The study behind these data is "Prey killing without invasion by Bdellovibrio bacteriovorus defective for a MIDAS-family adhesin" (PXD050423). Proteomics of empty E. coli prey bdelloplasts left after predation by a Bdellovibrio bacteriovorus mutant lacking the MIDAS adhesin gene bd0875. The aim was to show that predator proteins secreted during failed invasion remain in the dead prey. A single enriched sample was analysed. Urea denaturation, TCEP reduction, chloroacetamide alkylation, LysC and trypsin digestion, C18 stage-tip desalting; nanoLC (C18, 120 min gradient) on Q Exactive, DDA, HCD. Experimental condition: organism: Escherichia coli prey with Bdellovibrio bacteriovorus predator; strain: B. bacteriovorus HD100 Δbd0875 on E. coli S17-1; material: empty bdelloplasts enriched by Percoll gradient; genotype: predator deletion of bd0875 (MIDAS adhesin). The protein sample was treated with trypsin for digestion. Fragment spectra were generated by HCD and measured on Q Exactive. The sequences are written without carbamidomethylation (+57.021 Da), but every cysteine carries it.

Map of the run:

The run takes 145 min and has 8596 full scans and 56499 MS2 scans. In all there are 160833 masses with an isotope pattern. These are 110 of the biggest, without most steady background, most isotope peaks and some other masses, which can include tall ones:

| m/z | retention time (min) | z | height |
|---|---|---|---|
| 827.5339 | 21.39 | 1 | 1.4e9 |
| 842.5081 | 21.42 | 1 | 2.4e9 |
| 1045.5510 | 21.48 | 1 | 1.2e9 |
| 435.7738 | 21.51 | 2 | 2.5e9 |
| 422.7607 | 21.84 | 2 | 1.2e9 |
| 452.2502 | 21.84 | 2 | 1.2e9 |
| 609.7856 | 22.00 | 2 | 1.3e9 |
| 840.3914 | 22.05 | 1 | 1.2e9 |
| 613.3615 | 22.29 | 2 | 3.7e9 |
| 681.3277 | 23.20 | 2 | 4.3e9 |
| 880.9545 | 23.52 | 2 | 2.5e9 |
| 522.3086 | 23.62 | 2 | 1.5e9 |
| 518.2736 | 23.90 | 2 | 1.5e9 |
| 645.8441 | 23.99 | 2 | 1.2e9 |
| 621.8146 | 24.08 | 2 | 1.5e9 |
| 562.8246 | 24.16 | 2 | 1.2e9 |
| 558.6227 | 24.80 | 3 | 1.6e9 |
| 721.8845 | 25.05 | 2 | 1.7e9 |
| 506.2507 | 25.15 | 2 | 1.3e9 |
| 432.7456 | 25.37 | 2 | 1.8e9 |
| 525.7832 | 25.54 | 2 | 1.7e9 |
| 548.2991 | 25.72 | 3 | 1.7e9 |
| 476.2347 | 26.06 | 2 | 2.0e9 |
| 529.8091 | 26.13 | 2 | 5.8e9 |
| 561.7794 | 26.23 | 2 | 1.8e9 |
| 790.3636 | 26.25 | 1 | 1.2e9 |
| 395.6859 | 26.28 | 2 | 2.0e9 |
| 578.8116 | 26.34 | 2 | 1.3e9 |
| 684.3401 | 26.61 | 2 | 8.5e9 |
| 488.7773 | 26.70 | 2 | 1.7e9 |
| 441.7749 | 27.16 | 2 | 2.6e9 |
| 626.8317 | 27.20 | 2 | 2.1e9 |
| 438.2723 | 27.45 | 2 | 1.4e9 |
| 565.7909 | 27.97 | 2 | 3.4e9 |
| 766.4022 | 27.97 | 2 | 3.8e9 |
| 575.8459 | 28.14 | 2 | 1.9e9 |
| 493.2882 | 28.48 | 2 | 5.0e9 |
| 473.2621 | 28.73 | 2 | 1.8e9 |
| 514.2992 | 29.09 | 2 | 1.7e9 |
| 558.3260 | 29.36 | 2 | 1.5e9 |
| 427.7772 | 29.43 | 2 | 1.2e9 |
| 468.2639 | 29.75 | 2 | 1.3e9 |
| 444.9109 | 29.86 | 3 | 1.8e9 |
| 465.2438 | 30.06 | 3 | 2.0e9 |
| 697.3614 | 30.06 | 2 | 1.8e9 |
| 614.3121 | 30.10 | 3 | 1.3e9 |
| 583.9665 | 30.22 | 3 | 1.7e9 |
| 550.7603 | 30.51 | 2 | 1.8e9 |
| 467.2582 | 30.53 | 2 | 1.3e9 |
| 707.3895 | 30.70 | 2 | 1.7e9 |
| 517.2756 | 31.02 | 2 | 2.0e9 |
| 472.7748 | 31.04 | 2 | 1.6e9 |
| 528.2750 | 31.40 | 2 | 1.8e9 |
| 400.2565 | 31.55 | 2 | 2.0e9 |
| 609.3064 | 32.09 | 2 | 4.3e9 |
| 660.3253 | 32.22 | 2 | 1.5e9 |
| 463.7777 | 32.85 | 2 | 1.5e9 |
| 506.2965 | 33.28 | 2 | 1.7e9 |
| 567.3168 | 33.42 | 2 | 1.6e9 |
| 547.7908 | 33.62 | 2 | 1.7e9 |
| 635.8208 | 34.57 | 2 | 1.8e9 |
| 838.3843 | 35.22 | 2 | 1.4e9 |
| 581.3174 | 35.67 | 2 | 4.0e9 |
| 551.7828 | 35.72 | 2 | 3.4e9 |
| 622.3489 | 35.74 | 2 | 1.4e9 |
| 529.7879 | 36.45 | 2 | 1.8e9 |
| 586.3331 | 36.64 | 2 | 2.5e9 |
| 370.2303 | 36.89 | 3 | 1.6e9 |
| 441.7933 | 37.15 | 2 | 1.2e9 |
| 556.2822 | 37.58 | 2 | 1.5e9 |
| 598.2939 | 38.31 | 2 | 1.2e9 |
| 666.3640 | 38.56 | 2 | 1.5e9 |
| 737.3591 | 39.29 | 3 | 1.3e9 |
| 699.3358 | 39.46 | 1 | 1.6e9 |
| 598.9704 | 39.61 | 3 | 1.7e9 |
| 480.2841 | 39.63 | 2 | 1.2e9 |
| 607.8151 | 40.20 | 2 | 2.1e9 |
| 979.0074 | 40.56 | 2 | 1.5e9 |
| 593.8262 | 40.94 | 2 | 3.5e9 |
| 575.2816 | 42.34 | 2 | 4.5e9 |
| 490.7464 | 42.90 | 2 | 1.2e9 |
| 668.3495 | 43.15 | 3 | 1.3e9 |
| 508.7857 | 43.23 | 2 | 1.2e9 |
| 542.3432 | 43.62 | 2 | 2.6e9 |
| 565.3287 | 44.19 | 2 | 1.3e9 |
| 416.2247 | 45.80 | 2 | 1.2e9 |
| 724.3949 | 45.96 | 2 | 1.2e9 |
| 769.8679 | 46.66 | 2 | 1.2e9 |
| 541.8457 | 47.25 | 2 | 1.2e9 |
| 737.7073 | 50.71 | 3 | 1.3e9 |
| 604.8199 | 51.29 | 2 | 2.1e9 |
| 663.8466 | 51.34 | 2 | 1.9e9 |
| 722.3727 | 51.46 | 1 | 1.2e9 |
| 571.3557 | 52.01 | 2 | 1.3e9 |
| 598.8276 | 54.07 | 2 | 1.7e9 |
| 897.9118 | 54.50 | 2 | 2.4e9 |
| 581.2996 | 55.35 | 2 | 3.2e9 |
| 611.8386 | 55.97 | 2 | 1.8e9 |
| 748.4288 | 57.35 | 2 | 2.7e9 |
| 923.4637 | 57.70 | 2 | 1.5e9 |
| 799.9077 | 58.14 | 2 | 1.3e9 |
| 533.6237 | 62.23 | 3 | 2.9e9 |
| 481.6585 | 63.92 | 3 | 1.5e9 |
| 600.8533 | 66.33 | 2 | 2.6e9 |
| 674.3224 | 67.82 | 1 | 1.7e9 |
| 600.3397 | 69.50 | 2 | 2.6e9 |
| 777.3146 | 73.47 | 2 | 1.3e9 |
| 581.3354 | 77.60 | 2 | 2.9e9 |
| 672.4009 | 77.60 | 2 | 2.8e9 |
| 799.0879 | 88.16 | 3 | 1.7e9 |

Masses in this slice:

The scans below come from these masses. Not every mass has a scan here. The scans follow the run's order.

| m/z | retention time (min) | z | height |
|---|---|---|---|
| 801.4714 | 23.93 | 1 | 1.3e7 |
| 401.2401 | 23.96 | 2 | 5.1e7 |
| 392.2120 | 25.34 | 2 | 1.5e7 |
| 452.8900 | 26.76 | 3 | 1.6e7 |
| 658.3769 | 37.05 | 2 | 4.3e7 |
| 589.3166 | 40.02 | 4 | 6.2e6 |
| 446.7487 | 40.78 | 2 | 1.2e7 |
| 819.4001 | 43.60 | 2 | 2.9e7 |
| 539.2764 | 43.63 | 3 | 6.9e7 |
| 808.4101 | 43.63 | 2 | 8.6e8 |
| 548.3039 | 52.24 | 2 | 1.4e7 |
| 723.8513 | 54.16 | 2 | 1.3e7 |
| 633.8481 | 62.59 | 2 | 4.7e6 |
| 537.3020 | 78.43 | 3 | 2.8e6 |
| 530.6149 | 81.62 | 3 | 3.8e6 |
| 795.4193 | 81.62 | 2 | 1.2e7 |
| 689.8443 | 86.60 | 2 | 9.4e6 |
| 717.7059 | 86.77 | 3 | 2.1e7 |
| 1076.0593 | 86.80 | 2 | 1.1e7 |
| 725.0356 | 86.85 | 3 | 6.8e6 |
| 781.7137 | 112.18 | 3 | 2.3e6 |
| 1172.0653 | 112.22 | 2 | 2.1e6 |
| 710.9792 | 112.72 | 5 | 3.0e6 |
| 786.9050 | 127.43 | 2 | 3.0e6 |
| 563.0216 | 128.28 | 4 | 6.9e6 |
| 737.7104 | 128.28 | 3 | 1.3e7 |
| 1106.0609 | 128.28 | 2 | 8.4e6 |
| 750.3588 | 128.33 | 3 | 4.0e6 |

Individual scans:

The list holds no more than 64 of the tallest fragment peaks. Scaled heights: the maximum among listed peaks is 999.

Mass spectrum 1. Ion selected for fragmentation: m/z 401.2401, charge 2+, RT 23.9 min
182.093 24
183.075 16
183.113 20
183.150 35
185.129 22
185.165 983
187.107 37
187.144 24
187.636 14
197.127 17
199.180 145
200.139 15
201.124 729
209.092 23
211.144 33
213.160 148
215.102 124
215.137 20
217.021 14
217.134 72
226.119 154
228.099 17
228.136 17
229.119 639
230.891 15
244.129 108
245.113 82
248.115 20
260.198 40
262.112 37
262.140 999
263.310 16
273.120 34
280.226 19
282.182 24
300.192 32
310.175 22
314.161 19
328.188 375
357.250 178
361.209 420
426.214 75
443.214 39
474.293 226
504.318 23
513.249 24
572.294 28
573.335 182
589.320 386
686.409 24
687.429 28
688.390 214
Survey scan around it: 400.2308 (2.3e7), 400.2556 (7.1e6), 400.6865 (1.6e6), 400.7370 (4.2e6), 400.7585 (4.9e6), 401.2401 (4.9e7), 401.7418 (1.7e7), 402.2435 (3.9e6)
Potential peptides:
* LVDLVDK, probability 0.99
Ions assigned:
y2	262.140
y3	361.209
y4	474.293
y5	589.320
y6	688.390
b2	213.160
b3	328.188
y2-18	244.129
y2-17	245.113
y5-17	572.294
b3-18	310.175
a2	185.165
a3	300.192
int. VD-28	187.107
int. DL-28	201.124
int. VD	215.102
int. DL	229.119
int. DLVD	443.214

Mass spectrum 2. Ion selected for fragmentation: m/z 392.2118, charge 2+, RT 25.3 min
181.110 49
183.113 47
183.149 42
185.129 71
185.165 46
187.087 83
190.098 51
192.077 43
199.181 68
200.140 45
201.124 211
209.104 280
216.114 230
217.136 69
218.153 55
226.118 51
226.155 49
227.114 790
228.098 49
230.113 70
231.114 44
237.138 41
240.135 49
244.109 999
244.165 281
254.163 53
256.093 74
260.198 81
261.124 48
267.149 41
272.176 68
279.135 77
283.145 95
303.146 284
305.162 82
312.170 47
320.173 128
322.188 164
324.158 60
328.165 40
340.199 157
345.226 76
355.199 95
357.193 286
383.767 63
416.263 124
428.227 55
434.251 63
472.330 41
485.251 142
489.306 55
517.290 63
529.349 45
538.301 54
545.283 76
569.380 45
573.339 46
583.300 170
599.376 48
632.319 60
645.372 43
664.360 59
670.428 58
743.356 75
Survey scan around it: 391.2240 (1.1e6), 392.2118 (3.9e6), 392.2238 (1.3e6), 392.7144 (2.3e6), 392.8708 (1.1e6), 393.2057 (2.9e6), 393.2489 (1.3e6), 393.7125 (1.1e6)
Potential peptides:
* TVGWIAH, probability 0.80
Ions assigned:
y2	227.114
y3	340.199
y5	583.300
b2	201.124
y2-18	209.104
y3-18	322.188
b2-18	183.113
b3-18	240.135

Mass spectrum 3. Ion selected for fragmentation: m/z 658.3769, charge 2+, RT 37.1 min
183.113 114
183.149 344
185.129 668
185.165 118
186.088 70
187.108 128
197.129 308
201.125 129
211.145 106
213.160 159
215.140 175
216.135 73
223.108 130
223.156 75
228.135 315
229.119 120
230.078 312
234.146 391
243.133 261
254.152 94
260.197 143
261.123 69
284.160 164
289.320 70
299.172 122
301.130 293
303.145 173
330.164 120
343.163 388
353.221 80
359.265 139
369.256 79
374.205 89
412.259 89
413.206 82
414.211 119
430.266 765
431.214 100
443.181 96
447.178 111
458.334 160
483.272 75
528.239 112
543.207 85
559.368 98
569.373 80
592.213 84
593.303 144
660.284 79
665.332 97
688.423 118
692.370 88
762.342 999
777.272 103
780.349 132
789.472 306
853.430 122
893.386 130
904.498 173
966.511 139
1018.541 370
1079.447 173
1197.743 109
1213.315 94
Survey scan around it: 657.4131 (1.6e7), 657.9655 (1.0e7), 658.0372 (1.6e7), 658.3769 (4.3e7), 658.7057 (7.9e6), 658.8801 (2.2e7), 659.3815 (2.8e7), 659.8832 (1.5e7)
Potential peptides:
* IALNDTTEVVIK, probability 0.99
Ions assigned:
y2	260.197
y3	359.265
y4	458.334
y6	688.423
y7	789.472
y8	904.498
y9	1018.541
b2	185.129
b4	412.259

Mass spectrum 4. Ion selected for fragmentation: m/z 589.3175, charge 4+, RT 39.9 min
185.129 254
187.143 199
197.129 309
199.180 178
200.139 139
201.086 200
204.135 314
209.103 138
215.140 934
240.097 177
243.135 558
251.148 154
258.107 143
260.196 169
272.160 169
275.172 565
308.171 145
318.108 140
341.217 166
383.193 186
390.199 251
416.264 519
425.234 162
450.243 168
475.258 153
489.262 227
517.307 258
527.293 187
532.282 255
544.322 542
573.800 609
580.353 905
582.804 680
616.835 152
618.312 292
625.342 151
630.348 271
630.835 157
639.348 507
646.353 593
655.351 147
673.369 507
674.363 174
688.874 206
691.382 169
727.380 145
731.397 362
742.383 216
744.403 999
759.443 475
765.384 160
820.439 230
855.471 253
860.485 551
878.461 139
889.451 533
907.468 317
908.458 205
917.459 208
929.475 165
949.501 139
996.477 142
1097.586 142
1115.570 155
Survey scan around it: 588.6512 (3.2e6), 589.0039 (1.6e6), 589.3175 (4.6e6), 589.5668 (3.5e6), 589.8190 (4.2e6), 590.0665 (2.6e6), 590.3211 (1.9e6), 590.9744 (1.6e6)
Potential peptides:
* AALELAEQREKPTWLEVDAGK, probability 0.90
Ions assigned:
y2	204.135
y3	275.172
y4	390.199
y5	489.262
y6	618.312
y7	731.397
y10	1115.570
y8-18^2	450.243
y14-17^2	820.439
y19-18^2	1097.586

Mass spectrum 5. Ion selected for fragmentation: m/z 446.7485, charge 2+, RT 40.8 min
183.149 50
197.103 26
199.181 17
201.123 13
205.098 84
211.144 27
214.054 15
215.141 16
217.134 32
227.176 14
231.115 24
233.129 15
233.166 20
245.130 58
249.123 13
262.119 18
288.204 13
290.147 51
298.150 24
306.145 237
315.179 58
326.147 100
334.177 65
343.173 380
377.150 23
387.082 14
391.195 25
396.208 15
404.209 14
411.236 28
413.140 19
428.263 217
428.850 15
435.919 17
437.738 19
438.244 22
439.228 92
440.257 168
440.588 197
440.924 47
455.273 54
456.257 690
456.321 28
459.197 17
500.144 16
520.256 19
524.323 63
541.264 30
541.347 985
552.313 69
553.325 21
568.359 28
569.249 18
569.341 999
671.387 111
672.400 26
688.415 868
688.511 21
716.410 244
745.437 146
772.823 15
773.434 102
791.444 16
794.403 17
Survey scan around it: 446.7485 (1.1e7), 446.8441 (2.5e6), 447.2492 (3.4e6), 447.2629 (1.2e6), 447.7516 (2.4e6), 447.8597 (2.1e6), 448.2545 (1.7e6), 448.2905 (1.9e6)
Potential peptides:
* RGELLFGT, probability 0.95
Ions assigned:
b3	343.173
b4	456.257
b5	569.341
b6	716.410
b7	773.434
y3-18	306.145
b2-17	197.103
b3-17	326.147
b4-18	438.244
b4-17	439.228
b5-17	552.313
a3	315.179
a4	428.263
a5	541.347
a6	688.415
a7	745.437
int. LL-28	199.181
int. FG	205.098
int. LL	227.176

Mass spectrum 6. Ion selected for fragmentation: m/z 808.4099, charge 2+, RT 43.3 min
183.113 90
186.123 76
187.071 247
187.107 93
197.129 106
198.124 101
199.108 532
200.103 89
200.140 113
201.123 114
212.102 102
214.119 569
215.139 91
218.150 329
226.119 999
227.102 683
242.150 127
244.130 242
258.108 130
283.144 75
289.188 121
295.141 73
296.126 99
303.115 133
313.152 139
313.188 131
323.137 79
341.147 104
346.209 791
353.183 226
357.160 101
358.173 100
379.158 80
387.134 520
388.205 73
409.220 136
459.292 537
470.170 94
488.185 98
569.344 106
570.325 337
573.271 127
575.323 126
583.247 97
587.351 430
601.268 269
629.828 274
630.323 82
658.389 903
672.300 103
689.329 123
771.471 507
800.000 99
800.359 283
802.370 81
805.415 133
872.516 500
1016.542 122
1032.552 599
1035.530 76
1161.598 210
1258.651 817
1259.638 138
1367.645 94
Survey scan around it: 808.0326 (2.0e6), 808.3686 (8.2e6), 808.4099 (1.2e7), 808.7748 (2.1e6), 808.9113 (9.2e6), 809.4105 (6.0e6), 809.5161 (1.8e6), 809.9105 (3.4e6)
Potential peptides:
* GSVNPECTLAQLGAAK, probability 0.99
Ions assigned:
y2	218.150
y3	289.188
y4	346.209
y5	459.292
y6	587.351
y7	658.389
y8	771.471
y9	872.516
y10	1032.552
y11	1161.598
y12	1258.651
y12^2	629.828
b3	244.130
b4	358.173
y2-18	200.140
y2-17	201.123
y6-17	570.325
b3-18	226.119
b4-17	341.147
int. VN-28	186.123
int. SV	187.107
int. TL-18	197.129
int. PE-28	199.108
int. AQ	200.103
int. NP	212.102
int. VN	214.119
int. TL	215.139
int. PE	227.102
int. QL	242.150
int. LAQ	313.188
int. PEC	387.134
int. PECT	488.185
int. PECTL	601.268
int. PECTLA	672.300

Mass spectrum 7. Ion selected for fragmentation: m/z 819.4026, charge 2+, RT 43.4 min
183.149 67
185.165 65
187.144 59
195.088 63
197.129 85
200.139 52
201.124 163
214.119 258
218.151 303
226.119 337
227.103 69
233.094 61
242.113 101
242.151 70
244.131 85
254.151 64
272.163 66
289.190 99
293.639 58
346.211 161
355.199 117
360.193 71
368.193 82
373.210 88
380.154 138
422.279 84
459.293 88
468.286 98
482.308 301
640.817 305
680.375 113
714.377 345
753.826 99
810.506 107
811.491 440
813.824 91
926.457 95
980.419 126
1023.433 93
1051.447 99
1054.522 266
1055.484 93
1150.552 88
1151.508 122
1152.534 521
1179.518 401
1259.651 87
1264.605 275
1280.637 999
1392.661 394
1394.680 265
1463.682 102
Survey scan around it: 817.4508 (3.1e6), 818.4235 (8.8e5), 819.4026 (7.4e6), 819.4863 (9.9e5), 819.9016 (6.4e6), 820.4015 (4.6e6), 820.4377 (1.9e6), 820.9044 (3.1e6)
Against scan 6, the neutral mass is about 21.99 Da heavier. Recurring here: that scan's b3, y2, y3, y4 and y5. Shifted by that mass, divided by the ion's charge: that scan's y12 to 1280.637, y12^2 to 640.817.
Potential peptides:
* GSVNPECTLAQLGAAK plus a sodium ion in place of a proton (+21.982 Da), site not determined, probability 0.90
Ions assigned:
y2	218.151
y3	289.190
y4	346.211
y5	459.293
y12	1280.637
y12^2	640.817
y13	1394.680
b3	244.131
b9	980.419
b10	1051.447
b11	1179.518
y2-18	200.139
y2-17	201.124
y3-17	272.163
b3-18	226.119
int. LGA	242.151

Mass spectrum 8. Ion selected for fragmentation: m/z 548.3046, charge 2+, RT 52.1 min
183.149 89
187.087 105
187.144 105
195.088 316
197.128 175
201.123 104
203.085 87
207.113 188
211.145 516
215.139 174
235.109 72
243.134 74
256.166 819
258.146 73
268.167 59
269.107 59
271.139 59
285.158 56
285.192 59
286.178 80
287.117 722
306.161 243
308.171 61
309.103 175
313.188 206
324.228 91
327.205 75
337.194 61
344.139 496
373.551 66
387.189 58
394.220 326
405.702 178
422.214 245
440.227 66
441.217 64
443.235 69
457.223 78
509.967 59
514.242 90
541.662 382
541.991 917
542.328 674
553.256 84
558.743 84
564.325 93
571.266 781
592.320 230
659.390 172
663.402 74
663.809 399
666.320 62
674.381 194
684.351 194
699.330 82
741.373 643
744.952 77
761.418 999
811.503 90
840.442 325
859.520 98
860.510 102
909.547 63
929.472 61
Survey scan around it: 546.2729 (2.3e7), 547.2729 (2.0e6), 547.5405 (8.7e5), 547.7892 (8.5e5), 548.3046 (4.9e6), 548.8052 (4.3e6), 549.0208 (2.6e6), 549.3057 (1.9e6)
Potential peptides:
* VGVVGIGGLGHM, probability 0.99
Ions assigned:
y2	287.117
y3	344.139
y4	457.223
y5	514.242
y6	571.266
y7	684.351
y8	741.373
y9	840.442
b3	256.166
y2-18	269.107
int. GIGG	285.158
int. LGH	308.171
int. GVVG	313.188
int. VGIG	327.205

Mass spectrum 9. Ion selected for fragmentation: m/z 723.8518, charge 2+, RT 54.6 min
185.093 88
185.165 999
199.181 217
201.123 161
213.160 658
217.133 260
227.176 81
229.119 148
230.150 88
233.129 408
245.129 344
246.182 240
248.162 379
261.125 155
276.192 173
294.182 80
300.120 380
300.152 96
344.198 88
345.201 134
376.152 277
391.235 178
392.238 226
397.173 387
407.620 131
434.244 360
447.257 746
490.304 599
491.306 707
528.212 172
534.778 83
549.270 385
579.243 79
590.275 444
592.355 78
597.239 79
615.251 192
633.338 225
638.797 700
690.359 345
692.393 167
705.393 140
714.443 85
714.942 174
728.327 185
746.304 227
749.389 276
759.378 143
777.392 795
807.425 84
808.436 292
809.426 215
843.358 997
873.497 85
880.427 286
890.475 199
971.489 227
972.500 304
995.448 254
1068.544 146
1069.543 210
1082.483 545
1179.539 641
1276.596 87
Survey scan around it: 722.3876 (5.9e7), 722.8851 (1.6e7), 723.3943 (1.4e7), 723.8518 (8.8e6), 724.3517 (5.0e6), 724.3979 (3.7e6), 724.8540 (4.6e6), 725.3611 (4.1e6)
Potential peptides:
* GIPPSDMSIDWTK, probability 0.99
Ions assigned:
y2	248.162
y3	434.244
y4	549.270
y6	749.389
y7	880.427
y8	995.448
y9	1082.483
y10	1179.539
y10^2	590.275
y11	1276.596
y11^2	638.797
y2-18	230.150
int. PSD	300.120
int. PPSD	397.173
int. PPSDM	528.212
int. PPSDMS	615.251

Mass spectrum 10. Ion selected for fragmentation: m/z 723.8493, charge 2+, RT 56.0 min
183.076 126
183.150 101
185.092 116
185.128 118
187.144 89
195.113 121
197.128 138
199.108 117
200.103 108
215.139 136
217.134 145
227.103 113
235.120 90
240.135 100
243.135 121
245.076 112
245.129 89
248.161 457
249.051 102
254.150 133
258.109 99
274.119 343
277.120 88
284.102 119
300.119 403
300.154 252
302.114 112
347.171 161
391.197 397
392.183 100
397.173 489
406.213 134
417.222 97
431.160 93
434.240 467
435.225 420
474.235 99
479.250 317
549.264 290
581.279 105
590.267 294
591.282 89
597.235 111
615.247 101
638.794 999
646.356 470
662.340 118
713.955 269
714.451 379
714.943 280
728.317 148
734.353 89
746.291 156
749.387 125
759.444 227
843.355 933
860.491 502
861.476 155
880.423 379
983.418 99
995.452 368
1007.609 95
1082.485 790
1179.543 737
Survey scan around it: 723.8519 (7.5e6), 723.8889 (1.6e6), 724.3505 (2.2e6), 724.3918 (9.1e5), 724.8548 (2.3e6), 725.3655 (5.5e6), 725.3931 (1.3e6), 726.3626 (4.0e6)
The same precursor as scan 9. Recurring here: that scan's y4, y6, y7, y8, y9, y10, y10^2 and y11^2.
Potential peptides:
* GIPPSDMSIDWTK, probability 0.99
Ions assigned:
y2	248.161
y3	434.240
y4	549.264
y5	662.340
y6	749.387
y7	880.423
y8	995.452
y9	1082.485
y10	1179.543
y10^2	590.267
y11^2	638.794
y3-17	417.222
int. PSD	300.119
int. PPSD	397.173
int. PSDM	431.160
int. PPSDMS	615.247

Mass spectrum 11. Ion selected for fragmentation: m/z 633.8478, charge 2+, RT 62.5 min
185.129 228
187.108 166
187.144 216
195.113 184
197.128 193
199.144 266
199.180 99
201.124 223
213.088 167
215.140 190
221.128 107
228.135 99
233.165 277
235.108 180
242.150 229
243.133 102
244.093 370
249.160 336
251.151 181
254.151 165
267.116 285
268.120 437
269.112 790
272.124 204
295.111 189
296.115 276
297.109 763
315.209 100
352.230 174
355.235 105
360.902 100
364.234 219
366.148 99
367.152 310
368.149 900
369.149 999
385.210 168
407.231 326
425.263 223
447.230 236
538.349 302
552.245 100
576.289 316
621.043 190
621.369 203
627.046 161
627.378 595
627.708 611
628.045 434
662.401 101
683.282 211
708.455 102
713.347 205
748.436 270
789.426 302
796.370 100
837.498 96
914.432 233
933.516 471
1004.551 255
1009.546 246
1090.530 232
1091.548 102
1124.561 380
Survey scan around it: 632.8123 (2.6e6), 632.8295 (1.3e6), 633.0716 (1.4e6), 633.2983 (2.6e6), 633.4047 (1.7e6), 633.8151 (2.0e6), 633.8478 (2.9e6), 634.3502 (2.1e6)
Potential peptides:
* AAEIIHIGQAIM, probability 0.60
Ions assigned:
b3	272.124
b4	385.210
b7	748.436
b9	933.516
b10	1004.551

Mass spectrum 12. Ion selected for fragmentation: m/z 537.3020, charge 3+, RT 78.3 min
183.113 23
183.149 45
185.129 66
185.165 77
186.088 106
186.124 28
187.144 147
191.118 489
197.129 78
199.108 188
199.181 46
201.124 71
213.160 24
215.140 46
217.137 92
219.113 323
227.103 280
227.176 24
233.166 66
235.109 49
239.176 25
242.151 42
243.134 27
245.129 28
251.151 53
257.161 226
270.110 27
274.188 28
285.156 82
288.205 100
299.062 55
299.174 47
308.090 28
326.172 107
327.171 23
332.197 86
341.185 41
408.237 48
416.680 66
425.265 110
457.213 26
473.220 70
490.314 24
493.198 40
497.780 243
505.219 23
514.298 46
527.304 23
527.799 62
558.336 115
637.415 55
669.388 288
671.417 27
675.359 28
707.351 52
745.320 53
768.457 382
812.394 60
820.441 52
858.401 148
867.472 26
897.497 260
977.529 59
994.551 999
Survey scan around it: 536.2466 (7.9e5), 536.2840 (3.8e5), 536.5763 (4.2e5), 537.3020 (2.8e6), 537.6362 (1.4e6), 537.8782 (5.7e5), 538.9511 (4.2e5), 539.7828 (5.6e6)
Potential peptides:
* AFLAGGVPEVMLHLR, probability 0.99
Ions assigned:
y2	288.205
y3	425.265
y5	669.388
y6	768.457
y7	897.497
y8	994.551
y8^2	497.780
b2	219.113
b3	332.197
y3-17	408.237
y8-17	977.529
a2	191.118
int. LA	185.129
int. AGG	186.088
int. VP	197.129
int. PE-28	199.108
int. PE	227.103
int. LAG	242.151
int. LH	251.151
int. AGGV	285.156
int. LAGG	299.174
int. VPE	326.172
int. PEVM	457.213
int. PEVMLH	707.351

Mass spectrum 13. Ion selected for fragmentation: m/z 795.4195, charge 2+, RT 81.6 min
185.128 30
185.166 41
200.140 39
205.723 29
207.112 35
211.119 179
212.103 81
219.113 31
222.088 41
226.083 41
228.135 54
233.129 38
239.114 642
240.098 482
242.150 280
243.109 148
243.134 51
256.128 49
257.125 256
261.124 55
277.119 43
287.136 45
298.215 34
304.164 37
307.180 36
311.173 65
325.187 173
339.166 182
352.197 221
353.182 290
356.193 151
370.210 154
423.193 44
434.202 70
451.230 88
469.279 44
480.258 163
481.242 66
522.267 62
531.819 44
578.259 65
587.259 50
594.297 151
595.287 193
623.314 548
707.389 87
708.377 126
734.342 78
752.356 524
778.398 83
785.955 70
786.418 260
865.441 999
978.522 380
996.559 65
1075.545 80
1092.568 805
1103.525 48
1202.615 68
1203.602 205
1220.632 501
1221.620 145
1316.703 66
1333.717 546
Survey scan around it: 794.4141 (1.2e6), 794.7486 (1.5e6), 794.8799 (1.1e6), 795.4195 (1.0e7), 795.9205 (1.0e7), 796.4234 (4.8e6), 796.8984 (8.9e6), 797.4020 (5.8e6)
Potential peptides:
* QQLQNIIETAFER, probability 0.99
Ions assigned:
y2	304.164
y3	451.230
y4	522.267
y5	623.314
y6	752.356
y7	865.441
y8	978.522
y9	1092.568
y10	1220.632
y11	1333.717
b2	257.125
b3	370.210
y2-17	287.136
y3-17	434.202
y6-18	734.342
y9-17	1075.545
y10-18	1202.615
y10-17	1203.602
b2-18	239.114
b2-17	240.098
b3-18	352.197
b3-17	353.182
b4-18	480.258
b4-17	481.242
b5-18	594.297
b5-17	595.287
b6-18	707.389
b6-17	708.377
p-18^2	786.418
int. NI-28	200.140
int. AF	219.113
int. NI	228.135
int. QL	242.150
int. QN	243.109
int. IE	243.134
int. FE	277.119
int. LQN	356.193
int. LQNI	469.279

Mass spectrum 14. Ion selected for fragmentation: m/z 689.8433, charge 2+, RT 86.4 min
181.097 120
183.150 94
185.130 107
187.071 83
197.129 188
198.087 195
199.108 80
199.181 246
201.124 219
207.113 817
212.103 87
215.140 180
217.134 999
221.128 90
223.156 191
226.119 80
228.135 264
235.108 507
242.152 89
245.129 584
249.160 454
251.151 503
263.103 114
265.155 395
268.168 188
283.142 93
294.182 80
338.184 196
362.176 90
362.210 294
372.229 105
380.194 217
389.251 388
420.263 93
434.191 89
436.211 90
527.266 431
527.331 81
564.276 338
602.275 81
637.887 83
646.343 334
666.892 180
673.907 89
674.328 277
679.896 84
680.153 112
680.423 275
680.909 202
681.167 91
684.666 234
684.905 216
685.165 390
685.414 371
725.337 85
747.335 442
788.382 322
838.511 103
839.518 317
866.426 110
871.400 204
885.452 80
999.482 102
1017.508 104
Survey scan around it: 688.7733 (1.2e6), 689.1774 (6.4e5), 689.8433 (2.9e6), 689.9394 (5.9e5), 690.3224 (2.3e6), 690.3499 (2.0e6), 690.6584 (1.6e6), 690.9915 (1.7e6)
Potential peptides:
* HLEFFNTQPFV, probability 0.99
Ions assigned:
y2	265.155
y3	362.210
y8	999.482
b2	251.151
b3	380.194
b4	527.266
b5	674.328
b6	788.382
b3-18	362.176
b7-18	871.400
b7-18^2	436.211
a2	223.156

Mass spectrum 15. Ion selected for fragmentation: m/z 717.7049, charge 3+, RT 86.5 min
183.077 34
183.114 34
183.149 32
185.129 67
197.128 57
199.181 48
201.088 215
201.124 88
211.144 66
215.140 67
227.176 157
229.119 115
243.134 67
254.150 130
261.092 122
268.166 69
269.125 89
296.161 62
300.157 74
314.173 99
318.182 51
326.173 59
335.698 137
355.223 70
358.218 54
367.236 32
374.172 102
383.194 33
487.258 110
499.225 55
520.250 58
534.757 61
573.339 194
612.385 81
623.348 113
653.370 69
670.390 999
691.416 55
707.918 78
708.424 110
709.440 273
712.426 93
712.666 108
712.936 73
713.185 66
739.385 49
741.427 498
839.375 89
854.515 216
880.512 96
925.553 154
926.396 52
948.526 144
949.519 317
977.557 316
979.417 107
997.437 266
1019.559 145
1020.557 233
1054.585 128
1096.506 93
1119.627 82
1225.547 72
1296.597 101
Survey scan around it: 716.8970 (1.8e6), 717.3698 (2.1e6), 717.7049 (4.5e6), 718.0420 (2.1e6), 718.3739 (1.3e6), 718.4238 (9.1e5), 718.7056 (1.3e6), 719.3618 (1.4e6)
Potential peptides:
* GPLDHDGFSAVEAIAPGVIER with an M+1 precursor, probability 0.90
Ions assigned:
y5	573.339
y6	670.390
y6^2	335.698
y7	741.427
y8	854.515
y9	925.553
y10	1054.585
b3	268.166
b4	383.194
b5	520.250
b8	839.375
b9	926.396
b10	997.437
b10^2	499.225
b11	1096.506
b12	1225.547
b13	1296.597
y6-17	653.370
b10-18	979.417
int. EA-18	183.077
int. PL-28	183.149
int. AI	185.129
int. EA	201.088
int. LD-28	201.124
int. PL	211.144
int. IE-28	215.140
int. LD	229.119
int. IE	243.134
int. PGV	254.150
int. EAI-18	296.161
int. AVE	300.157
int. EAI	314.173
int. PLD	326.173
int. PGVI	367.236

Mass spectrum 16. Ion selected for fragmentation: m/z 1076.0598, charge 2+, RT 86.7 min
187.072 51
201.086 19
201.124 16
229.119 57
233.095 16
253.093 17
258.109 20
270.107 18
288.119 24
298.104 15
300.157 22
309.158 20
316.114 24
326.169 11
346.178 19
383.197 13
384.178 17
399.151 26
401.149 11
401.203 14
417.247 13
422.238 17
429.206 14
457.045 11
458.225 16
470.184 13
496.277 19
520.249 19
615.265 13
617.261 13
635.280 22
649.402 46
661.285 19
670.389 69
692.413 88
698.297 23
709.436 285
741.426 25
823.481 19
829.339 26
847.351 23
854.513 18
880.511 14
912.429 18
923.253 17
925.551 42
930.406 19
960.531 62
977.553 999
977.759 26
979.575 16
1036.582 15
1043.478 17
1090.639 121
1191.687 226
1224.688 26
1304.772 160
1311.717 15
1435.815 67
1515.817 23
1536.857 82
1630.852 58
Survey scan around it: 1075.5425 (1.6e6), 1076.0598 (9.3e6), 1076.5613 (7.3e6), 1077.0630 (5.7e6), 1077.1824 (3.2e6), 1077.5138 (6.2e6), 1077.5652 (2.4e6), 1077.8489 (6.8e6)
Potential peptides:
* LDAEGETMLTIPGNPPNLLR, probability 0.99
Ions assigned:
y6	709.436
y7	823.481
y8	880.511
y9	977.553
y10	1090.639
y11	1191.687
y12	1304.772
y13	1435.815
y14	1536.857
b2	229.119
b3	300.157
b6	615.265
b8	847.351
y6-17	692.413
y9-17	960.531
b7-18	698.297
b8-18	829.339
b10-18	1043.478
a2	201.124
int. DA	187.072
int. AE	201.086
int. TM	233.095
int. AEG	258.109
int. GET-18	270.107
int. GET	288.119
int. DAE-18	298.104
int. NPP	309.158
int. DAE	316.114
int. TML	346.178
int. PPNL	422.238

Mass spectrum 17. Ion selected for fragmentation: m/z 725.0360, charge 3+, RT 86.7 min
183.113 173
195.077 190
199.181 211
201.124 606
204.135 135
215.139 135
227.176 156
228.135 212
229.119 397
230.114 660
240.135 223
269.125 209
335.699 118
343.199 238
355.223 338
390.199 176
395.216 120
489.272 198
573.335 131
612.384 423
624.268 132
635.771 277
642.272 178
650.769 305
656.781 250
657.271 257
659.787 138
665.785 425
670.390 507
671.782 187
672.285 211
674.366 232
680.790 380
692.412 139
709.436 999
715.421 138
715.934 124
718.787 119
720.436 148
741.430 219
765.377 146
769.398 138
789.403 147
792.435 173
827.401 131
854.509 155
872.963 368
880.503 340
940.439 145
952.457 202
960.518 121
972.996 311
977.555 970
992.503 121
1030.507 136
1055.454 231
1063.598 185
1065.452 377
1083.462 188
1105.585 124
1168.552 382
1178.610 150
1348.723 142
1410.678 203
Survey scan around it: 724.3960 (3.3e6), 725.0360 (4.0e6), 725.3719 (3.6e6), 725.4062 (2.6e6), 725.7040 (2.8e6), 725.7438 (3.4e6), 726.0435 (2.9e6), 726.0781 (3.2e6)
Potential peptides:
* LDAEGETMLTIPGNPPNLLR with a sodium ion in place of a proton (+21.982 Da) (unlocalised), probability 0.40
Ions assigned:
y5	612.384
y6	709.436
y6^2	355.223
y8	880.503
y9	977.555
y16^2	872.963
y18^2	972.996
y19^2	1030.507
b2	229.119
b10	1083.462
y6-17	692.412
b10-18	1065.452
a2	201.124
int. PGN	269.125

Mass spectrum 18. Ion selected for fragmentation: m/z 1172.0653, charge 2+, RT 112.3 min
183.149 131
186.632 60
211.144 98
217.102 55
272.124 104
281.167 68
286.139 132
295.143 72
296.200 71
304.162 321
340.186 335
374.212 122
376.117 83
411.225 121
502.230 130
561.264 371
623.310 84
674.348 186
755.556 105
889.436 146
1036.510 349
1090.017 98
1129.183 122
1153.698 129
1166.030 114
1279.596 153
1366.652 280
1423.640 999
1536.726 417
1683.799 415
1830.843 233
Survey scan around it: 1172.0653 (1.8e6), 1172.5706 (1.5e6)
Potential peptides:
* AGVDGLFFLGSGGEFSQLGAEER, probability 0.90
Ions assigned:
y2	304.162
y5	561.264
y6	674.348
y8	889.436
y9	1036.510
y12	1279.596
y14	1423.640
y15	1536.726
y16	1683.799
y17	1830.843
int. GVD	272.124
int. DGL	286.139
int. FF	295.143

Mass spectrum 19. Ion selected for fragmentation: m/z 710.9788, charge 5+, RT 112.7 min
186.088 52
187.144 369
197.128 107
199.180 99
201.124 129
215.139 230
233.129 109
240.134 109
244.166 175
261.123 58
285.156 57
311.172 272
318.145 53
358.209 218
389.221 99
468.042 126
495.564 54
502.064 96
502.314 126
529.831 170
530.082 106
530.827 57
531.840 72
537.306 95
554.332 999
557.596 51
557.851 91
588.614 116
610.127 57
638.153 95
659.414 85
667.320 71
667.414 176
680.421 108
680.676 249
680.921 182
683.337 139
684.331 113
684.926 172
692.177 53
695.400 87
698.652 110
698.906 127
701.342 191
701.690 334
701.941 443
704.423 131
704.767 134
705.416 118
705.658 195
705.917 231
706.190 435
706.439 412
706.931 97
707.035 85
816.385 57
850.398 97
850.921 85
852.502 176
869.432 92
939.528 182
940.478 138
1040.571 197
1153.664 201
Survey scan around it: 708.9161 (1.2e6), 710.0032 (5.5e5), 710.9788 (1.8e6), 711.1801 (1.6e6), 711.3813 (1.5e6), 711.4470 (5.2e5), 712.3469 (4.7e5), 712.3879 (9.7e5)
Potential peptides:
* TIATENAPAAIGPYVQGVDLGNMIITSGQIPVNPK with an M+1 precursor, probability 0.80
* TIATENAPAAIGPYVQGVDLGN(+0.98)MIITSGQIPVNPK, probability 0.05
Ions assigned under the best match:
y2	244.166
y3	358.209
y5	554.332
y6	667.414
y8	852.502
y9	939.528
y10	1040.571
y11	1153.664
b2	215.139
b7	701.342
b9	869.432
b10	940.478
y5-17	537.306
b2-18	197.128
b7-18	683.337
b7-17	684.331
a2	187.144
int. APA	240.134
int. VQG	285.156
int. PVN	311.172
int. GPY	318.145

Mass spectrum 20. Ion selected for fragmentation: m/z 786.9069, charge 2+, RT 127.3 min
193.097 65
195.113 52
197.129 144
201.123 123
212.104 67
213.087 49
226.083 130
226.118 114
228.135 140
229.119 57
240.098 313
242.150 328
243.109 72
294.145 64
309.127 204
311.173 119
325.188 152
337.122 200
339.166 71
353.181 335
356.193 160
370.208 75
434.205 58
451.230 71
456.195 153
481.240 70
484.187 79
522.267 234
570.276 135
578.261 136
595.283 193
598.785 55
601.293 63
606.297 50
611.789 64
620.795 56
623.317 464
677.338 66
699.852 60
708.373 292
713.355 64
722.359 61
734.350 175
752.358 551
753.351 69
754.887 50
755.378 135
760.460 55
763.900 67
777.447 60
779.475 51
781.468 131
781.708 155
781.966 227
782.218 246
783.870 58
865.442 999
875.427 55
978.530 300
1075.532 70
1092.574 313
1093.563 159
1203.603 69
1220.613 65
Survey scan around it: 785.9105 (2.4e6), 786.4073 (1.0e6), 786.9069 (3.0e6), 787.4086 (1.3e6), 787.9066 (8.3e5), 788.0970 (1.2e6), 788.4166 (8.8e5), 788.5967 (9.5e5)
Relative to scan 13, this peptide measures about 17.03 Da lighter. Recurring here: scan 13's y3, y4, y5, y6, y7, y8 and y9. Moved by the same mass: that scan's b2 to 240.098, b3 to 353.181.
Potential peptides:
* (-17.03)-QQLQNIIETAFER, probability 0.99
Ions assigned:
y3	451.230
y4	522.267
y5	623.317
y6	752.358
y7	865.442
y8	978.530
y9	1092.574
b2	240.098
b3	353.181
b4	481.240
b5	595.283
b6	708.373
y3-17	434.205
y5-17	606.297
y6-18	734.350
y9-17	1075.532
y10-17	1203.603
b5-17	578.261
a2	212.104
a3	325.188
int. NI	228.135
int. QL	242.150
int. QN	243.109
int. LQN	356.193
int. QLQ	370.208

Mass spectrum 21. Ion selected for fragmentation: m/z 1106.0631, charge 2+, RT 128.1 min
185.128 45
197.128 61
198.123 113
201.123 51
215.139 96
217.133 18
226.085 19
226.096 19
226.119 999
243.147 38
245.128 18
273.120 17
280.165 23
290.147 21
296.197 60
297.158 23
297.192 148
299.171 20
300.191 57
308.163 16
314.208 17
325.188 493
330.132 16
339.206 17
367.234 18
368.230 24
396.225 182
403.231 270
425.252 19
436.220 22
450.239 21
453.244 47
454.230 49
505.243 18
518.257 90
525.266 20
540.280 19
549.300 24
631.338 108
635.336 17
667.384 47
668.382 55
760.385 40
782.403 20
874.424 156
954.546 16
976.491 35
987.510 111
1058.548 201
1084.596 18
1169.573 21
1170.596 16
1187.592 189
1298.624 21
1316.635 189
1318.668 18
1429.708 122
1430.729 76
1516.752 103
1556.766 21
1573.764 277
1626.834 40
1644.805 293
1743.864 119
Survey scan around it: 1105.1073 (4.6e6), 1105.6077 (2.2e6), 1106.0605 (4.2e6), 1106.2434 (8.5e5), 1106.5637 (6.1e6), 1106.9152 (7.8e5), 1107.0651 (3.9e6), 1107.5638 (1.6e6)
Potential peptides:
* EIPQVAGSLEEALNELDLDR, probability 0.99
Ions assigned:
y2	290.147
y3	403.231
y4	518.257
y5	631.338
y6	760.385
y7	874.424
y8	987.510
y9	1058.548
y10	1187.592
y11	1316.635
y12	1429.708
y13	1516.752
y14	1573.764
y15	1644.805
y16	1743.864
b8	782.403
y2-17	273.120
y10-18	1169.573
y11-18	1298.624
y18-17^2	976.491
b4-18	450.239
b5-18	549.300
a2	215.139
int. AL	185.128
int. PQ-28	198.123
int. SL	201.123
int. PQ	226.119
int. QVA	299.171
int. PQV	325.188
int. EEA	330.132
int. IPQ	339.206
int. PQVA	396.225
int. PQVAG	453.244
int. PQVAGS	540.280

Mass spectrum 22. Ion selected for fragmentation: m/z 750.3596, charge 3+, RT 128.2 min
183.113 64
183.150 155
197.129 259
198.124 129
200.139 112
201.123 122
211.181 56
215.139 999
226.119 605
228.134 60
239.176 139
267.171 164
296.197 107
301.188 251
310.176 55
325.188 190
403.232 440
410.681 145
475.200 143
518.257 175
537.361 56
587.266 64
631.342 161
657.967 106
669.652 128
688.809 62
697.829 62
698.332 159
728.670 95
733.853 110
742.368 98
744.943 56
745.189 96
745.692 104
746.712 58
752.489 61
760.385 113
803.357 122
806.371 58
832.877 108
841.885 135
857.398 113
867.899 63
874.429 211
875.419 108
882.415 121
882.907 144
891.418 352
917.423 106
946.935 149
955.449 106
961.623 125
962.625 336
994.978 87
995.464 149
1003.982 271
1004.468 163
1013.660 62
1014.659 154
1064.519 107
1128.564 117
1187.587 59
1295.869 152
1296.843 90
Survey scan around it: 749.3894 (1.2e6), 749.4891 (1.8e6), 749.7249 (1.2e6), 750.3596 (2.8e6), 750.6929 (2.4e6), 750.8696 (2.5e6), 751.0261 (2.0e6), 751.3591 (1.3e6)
Against scan 21, this peptide measures about 37.95 Da heavier. Shared peaks include scan 21's y3, y4, y5, y6, y7 and y10.
Potential peptides:
* EIPQVAGSLEEALNELDLDR and a calcium ion in place of two protons (+37.947 Da), position not fixed by the fragments, probability 0.90
Ions assigned:
y3	403.232
y4	518.257
y5	631.342
y6	760.385
y7	874.429
y10	1187.587
y14^2	806.371
y15^2	841.885
y16^2	891.418
y17^2	955.449
y18^2	1003.982
y18^3	669.652
y6-18	742.368
y7-17	857.398
y15-18^2	832.877
y16-18^2	882.415
y16-17^2	882.907
y17-17^2	946.935
y18-18^2	994.978
y18-17^2	995.464
a2	215.139
int. SL-18	183.113
int. PQ-28	198.124
int. QV-28	200.139
int. SL	201.123
int. PQ	226.119
int. QV	228.134
int. PQV	325.188

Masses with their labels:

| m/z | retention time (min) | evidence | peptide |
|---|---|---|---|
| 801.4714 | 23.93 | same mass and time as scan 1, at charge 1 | LVDLVDK |
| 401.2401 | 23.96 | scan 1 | LVDLVDK |
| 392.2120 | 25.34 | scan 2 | TVGWIAH (uncertain) |
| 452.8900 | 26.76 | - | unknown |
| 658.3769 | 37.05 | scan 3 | IALNDTTEVVIK |
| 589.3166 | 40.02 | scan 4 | AALELAEQREKPTWLEVDAGK |
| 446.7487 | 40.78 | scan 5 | RGELLFGT |
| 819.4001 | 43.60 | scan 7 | GSVNPECTLAQLGAAK with a sodium ion in place of a proton (+21.982 Da) (unlocalised) |
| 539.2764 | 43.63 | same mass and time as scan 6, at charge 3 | GSVNPECTLAQLGAAK |
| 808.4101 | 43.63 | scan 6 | GSVNPECTLAQLGAAK |
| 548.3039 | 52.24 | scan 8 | VGVVGIGGLGHM |
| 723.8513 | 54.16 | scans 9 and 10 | GIPPSDMSIDWTK |
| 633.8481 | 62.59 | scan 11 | AAEIIHIGQAIM (uncertain) |
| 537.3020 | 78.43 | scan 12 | AFLAGGVPEVMLHLR |
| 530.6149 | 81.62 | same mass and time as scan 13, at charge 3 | QQLQNIIETAFER |
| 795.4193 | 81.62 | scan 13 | QQLQNIIETAFER |
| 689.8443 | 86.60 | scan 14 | HLEFFNTQPFV |
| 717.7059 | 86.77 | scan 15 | GPLDHDGFSAVEAIAPGVIER with an M+1 precursor |
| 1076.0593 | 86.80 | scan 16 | LDAEGETMLTIPGNPPNLLR |
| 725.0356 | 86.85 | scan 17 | LDAEGETMLTIPGNPPNLLR with a sodium ion in place of a proton (+21.982 Da) (unlocalised) (only a guess) |
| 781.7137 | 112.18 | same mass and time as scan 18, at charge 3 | AGVDGLFFLGSGGEFSQLGAEER |
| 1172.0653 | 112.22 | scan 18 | AGVDGLFFLGSGGEFSQLGAEER |
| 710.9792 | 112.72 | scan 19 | TIATENAPAAIGPYVQGVDLGNMIITSGQIPVNPK with an M+1 precursor (uncertain) |
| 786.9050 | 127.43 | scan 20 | (-17.03)-QQLQNIIETAFER |
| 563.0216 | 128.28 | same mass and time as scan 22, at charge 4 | EIPQVAGSLEEALNELDLDR with a calcium ion in place of two protons (+37.947 Da); the site is not settled |
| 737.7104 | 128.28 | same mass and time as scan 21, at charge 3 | EIPQVAGSLEEALNELDLDR |
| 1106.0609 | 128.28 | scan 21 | EIPQVAGSLEEALNELDLDR |
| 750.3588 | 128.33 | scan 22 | EIPQVAGSLEEALNELDLDR, carrying a calcium ion in place of two protons (+37.947 Da) at an undetermined site |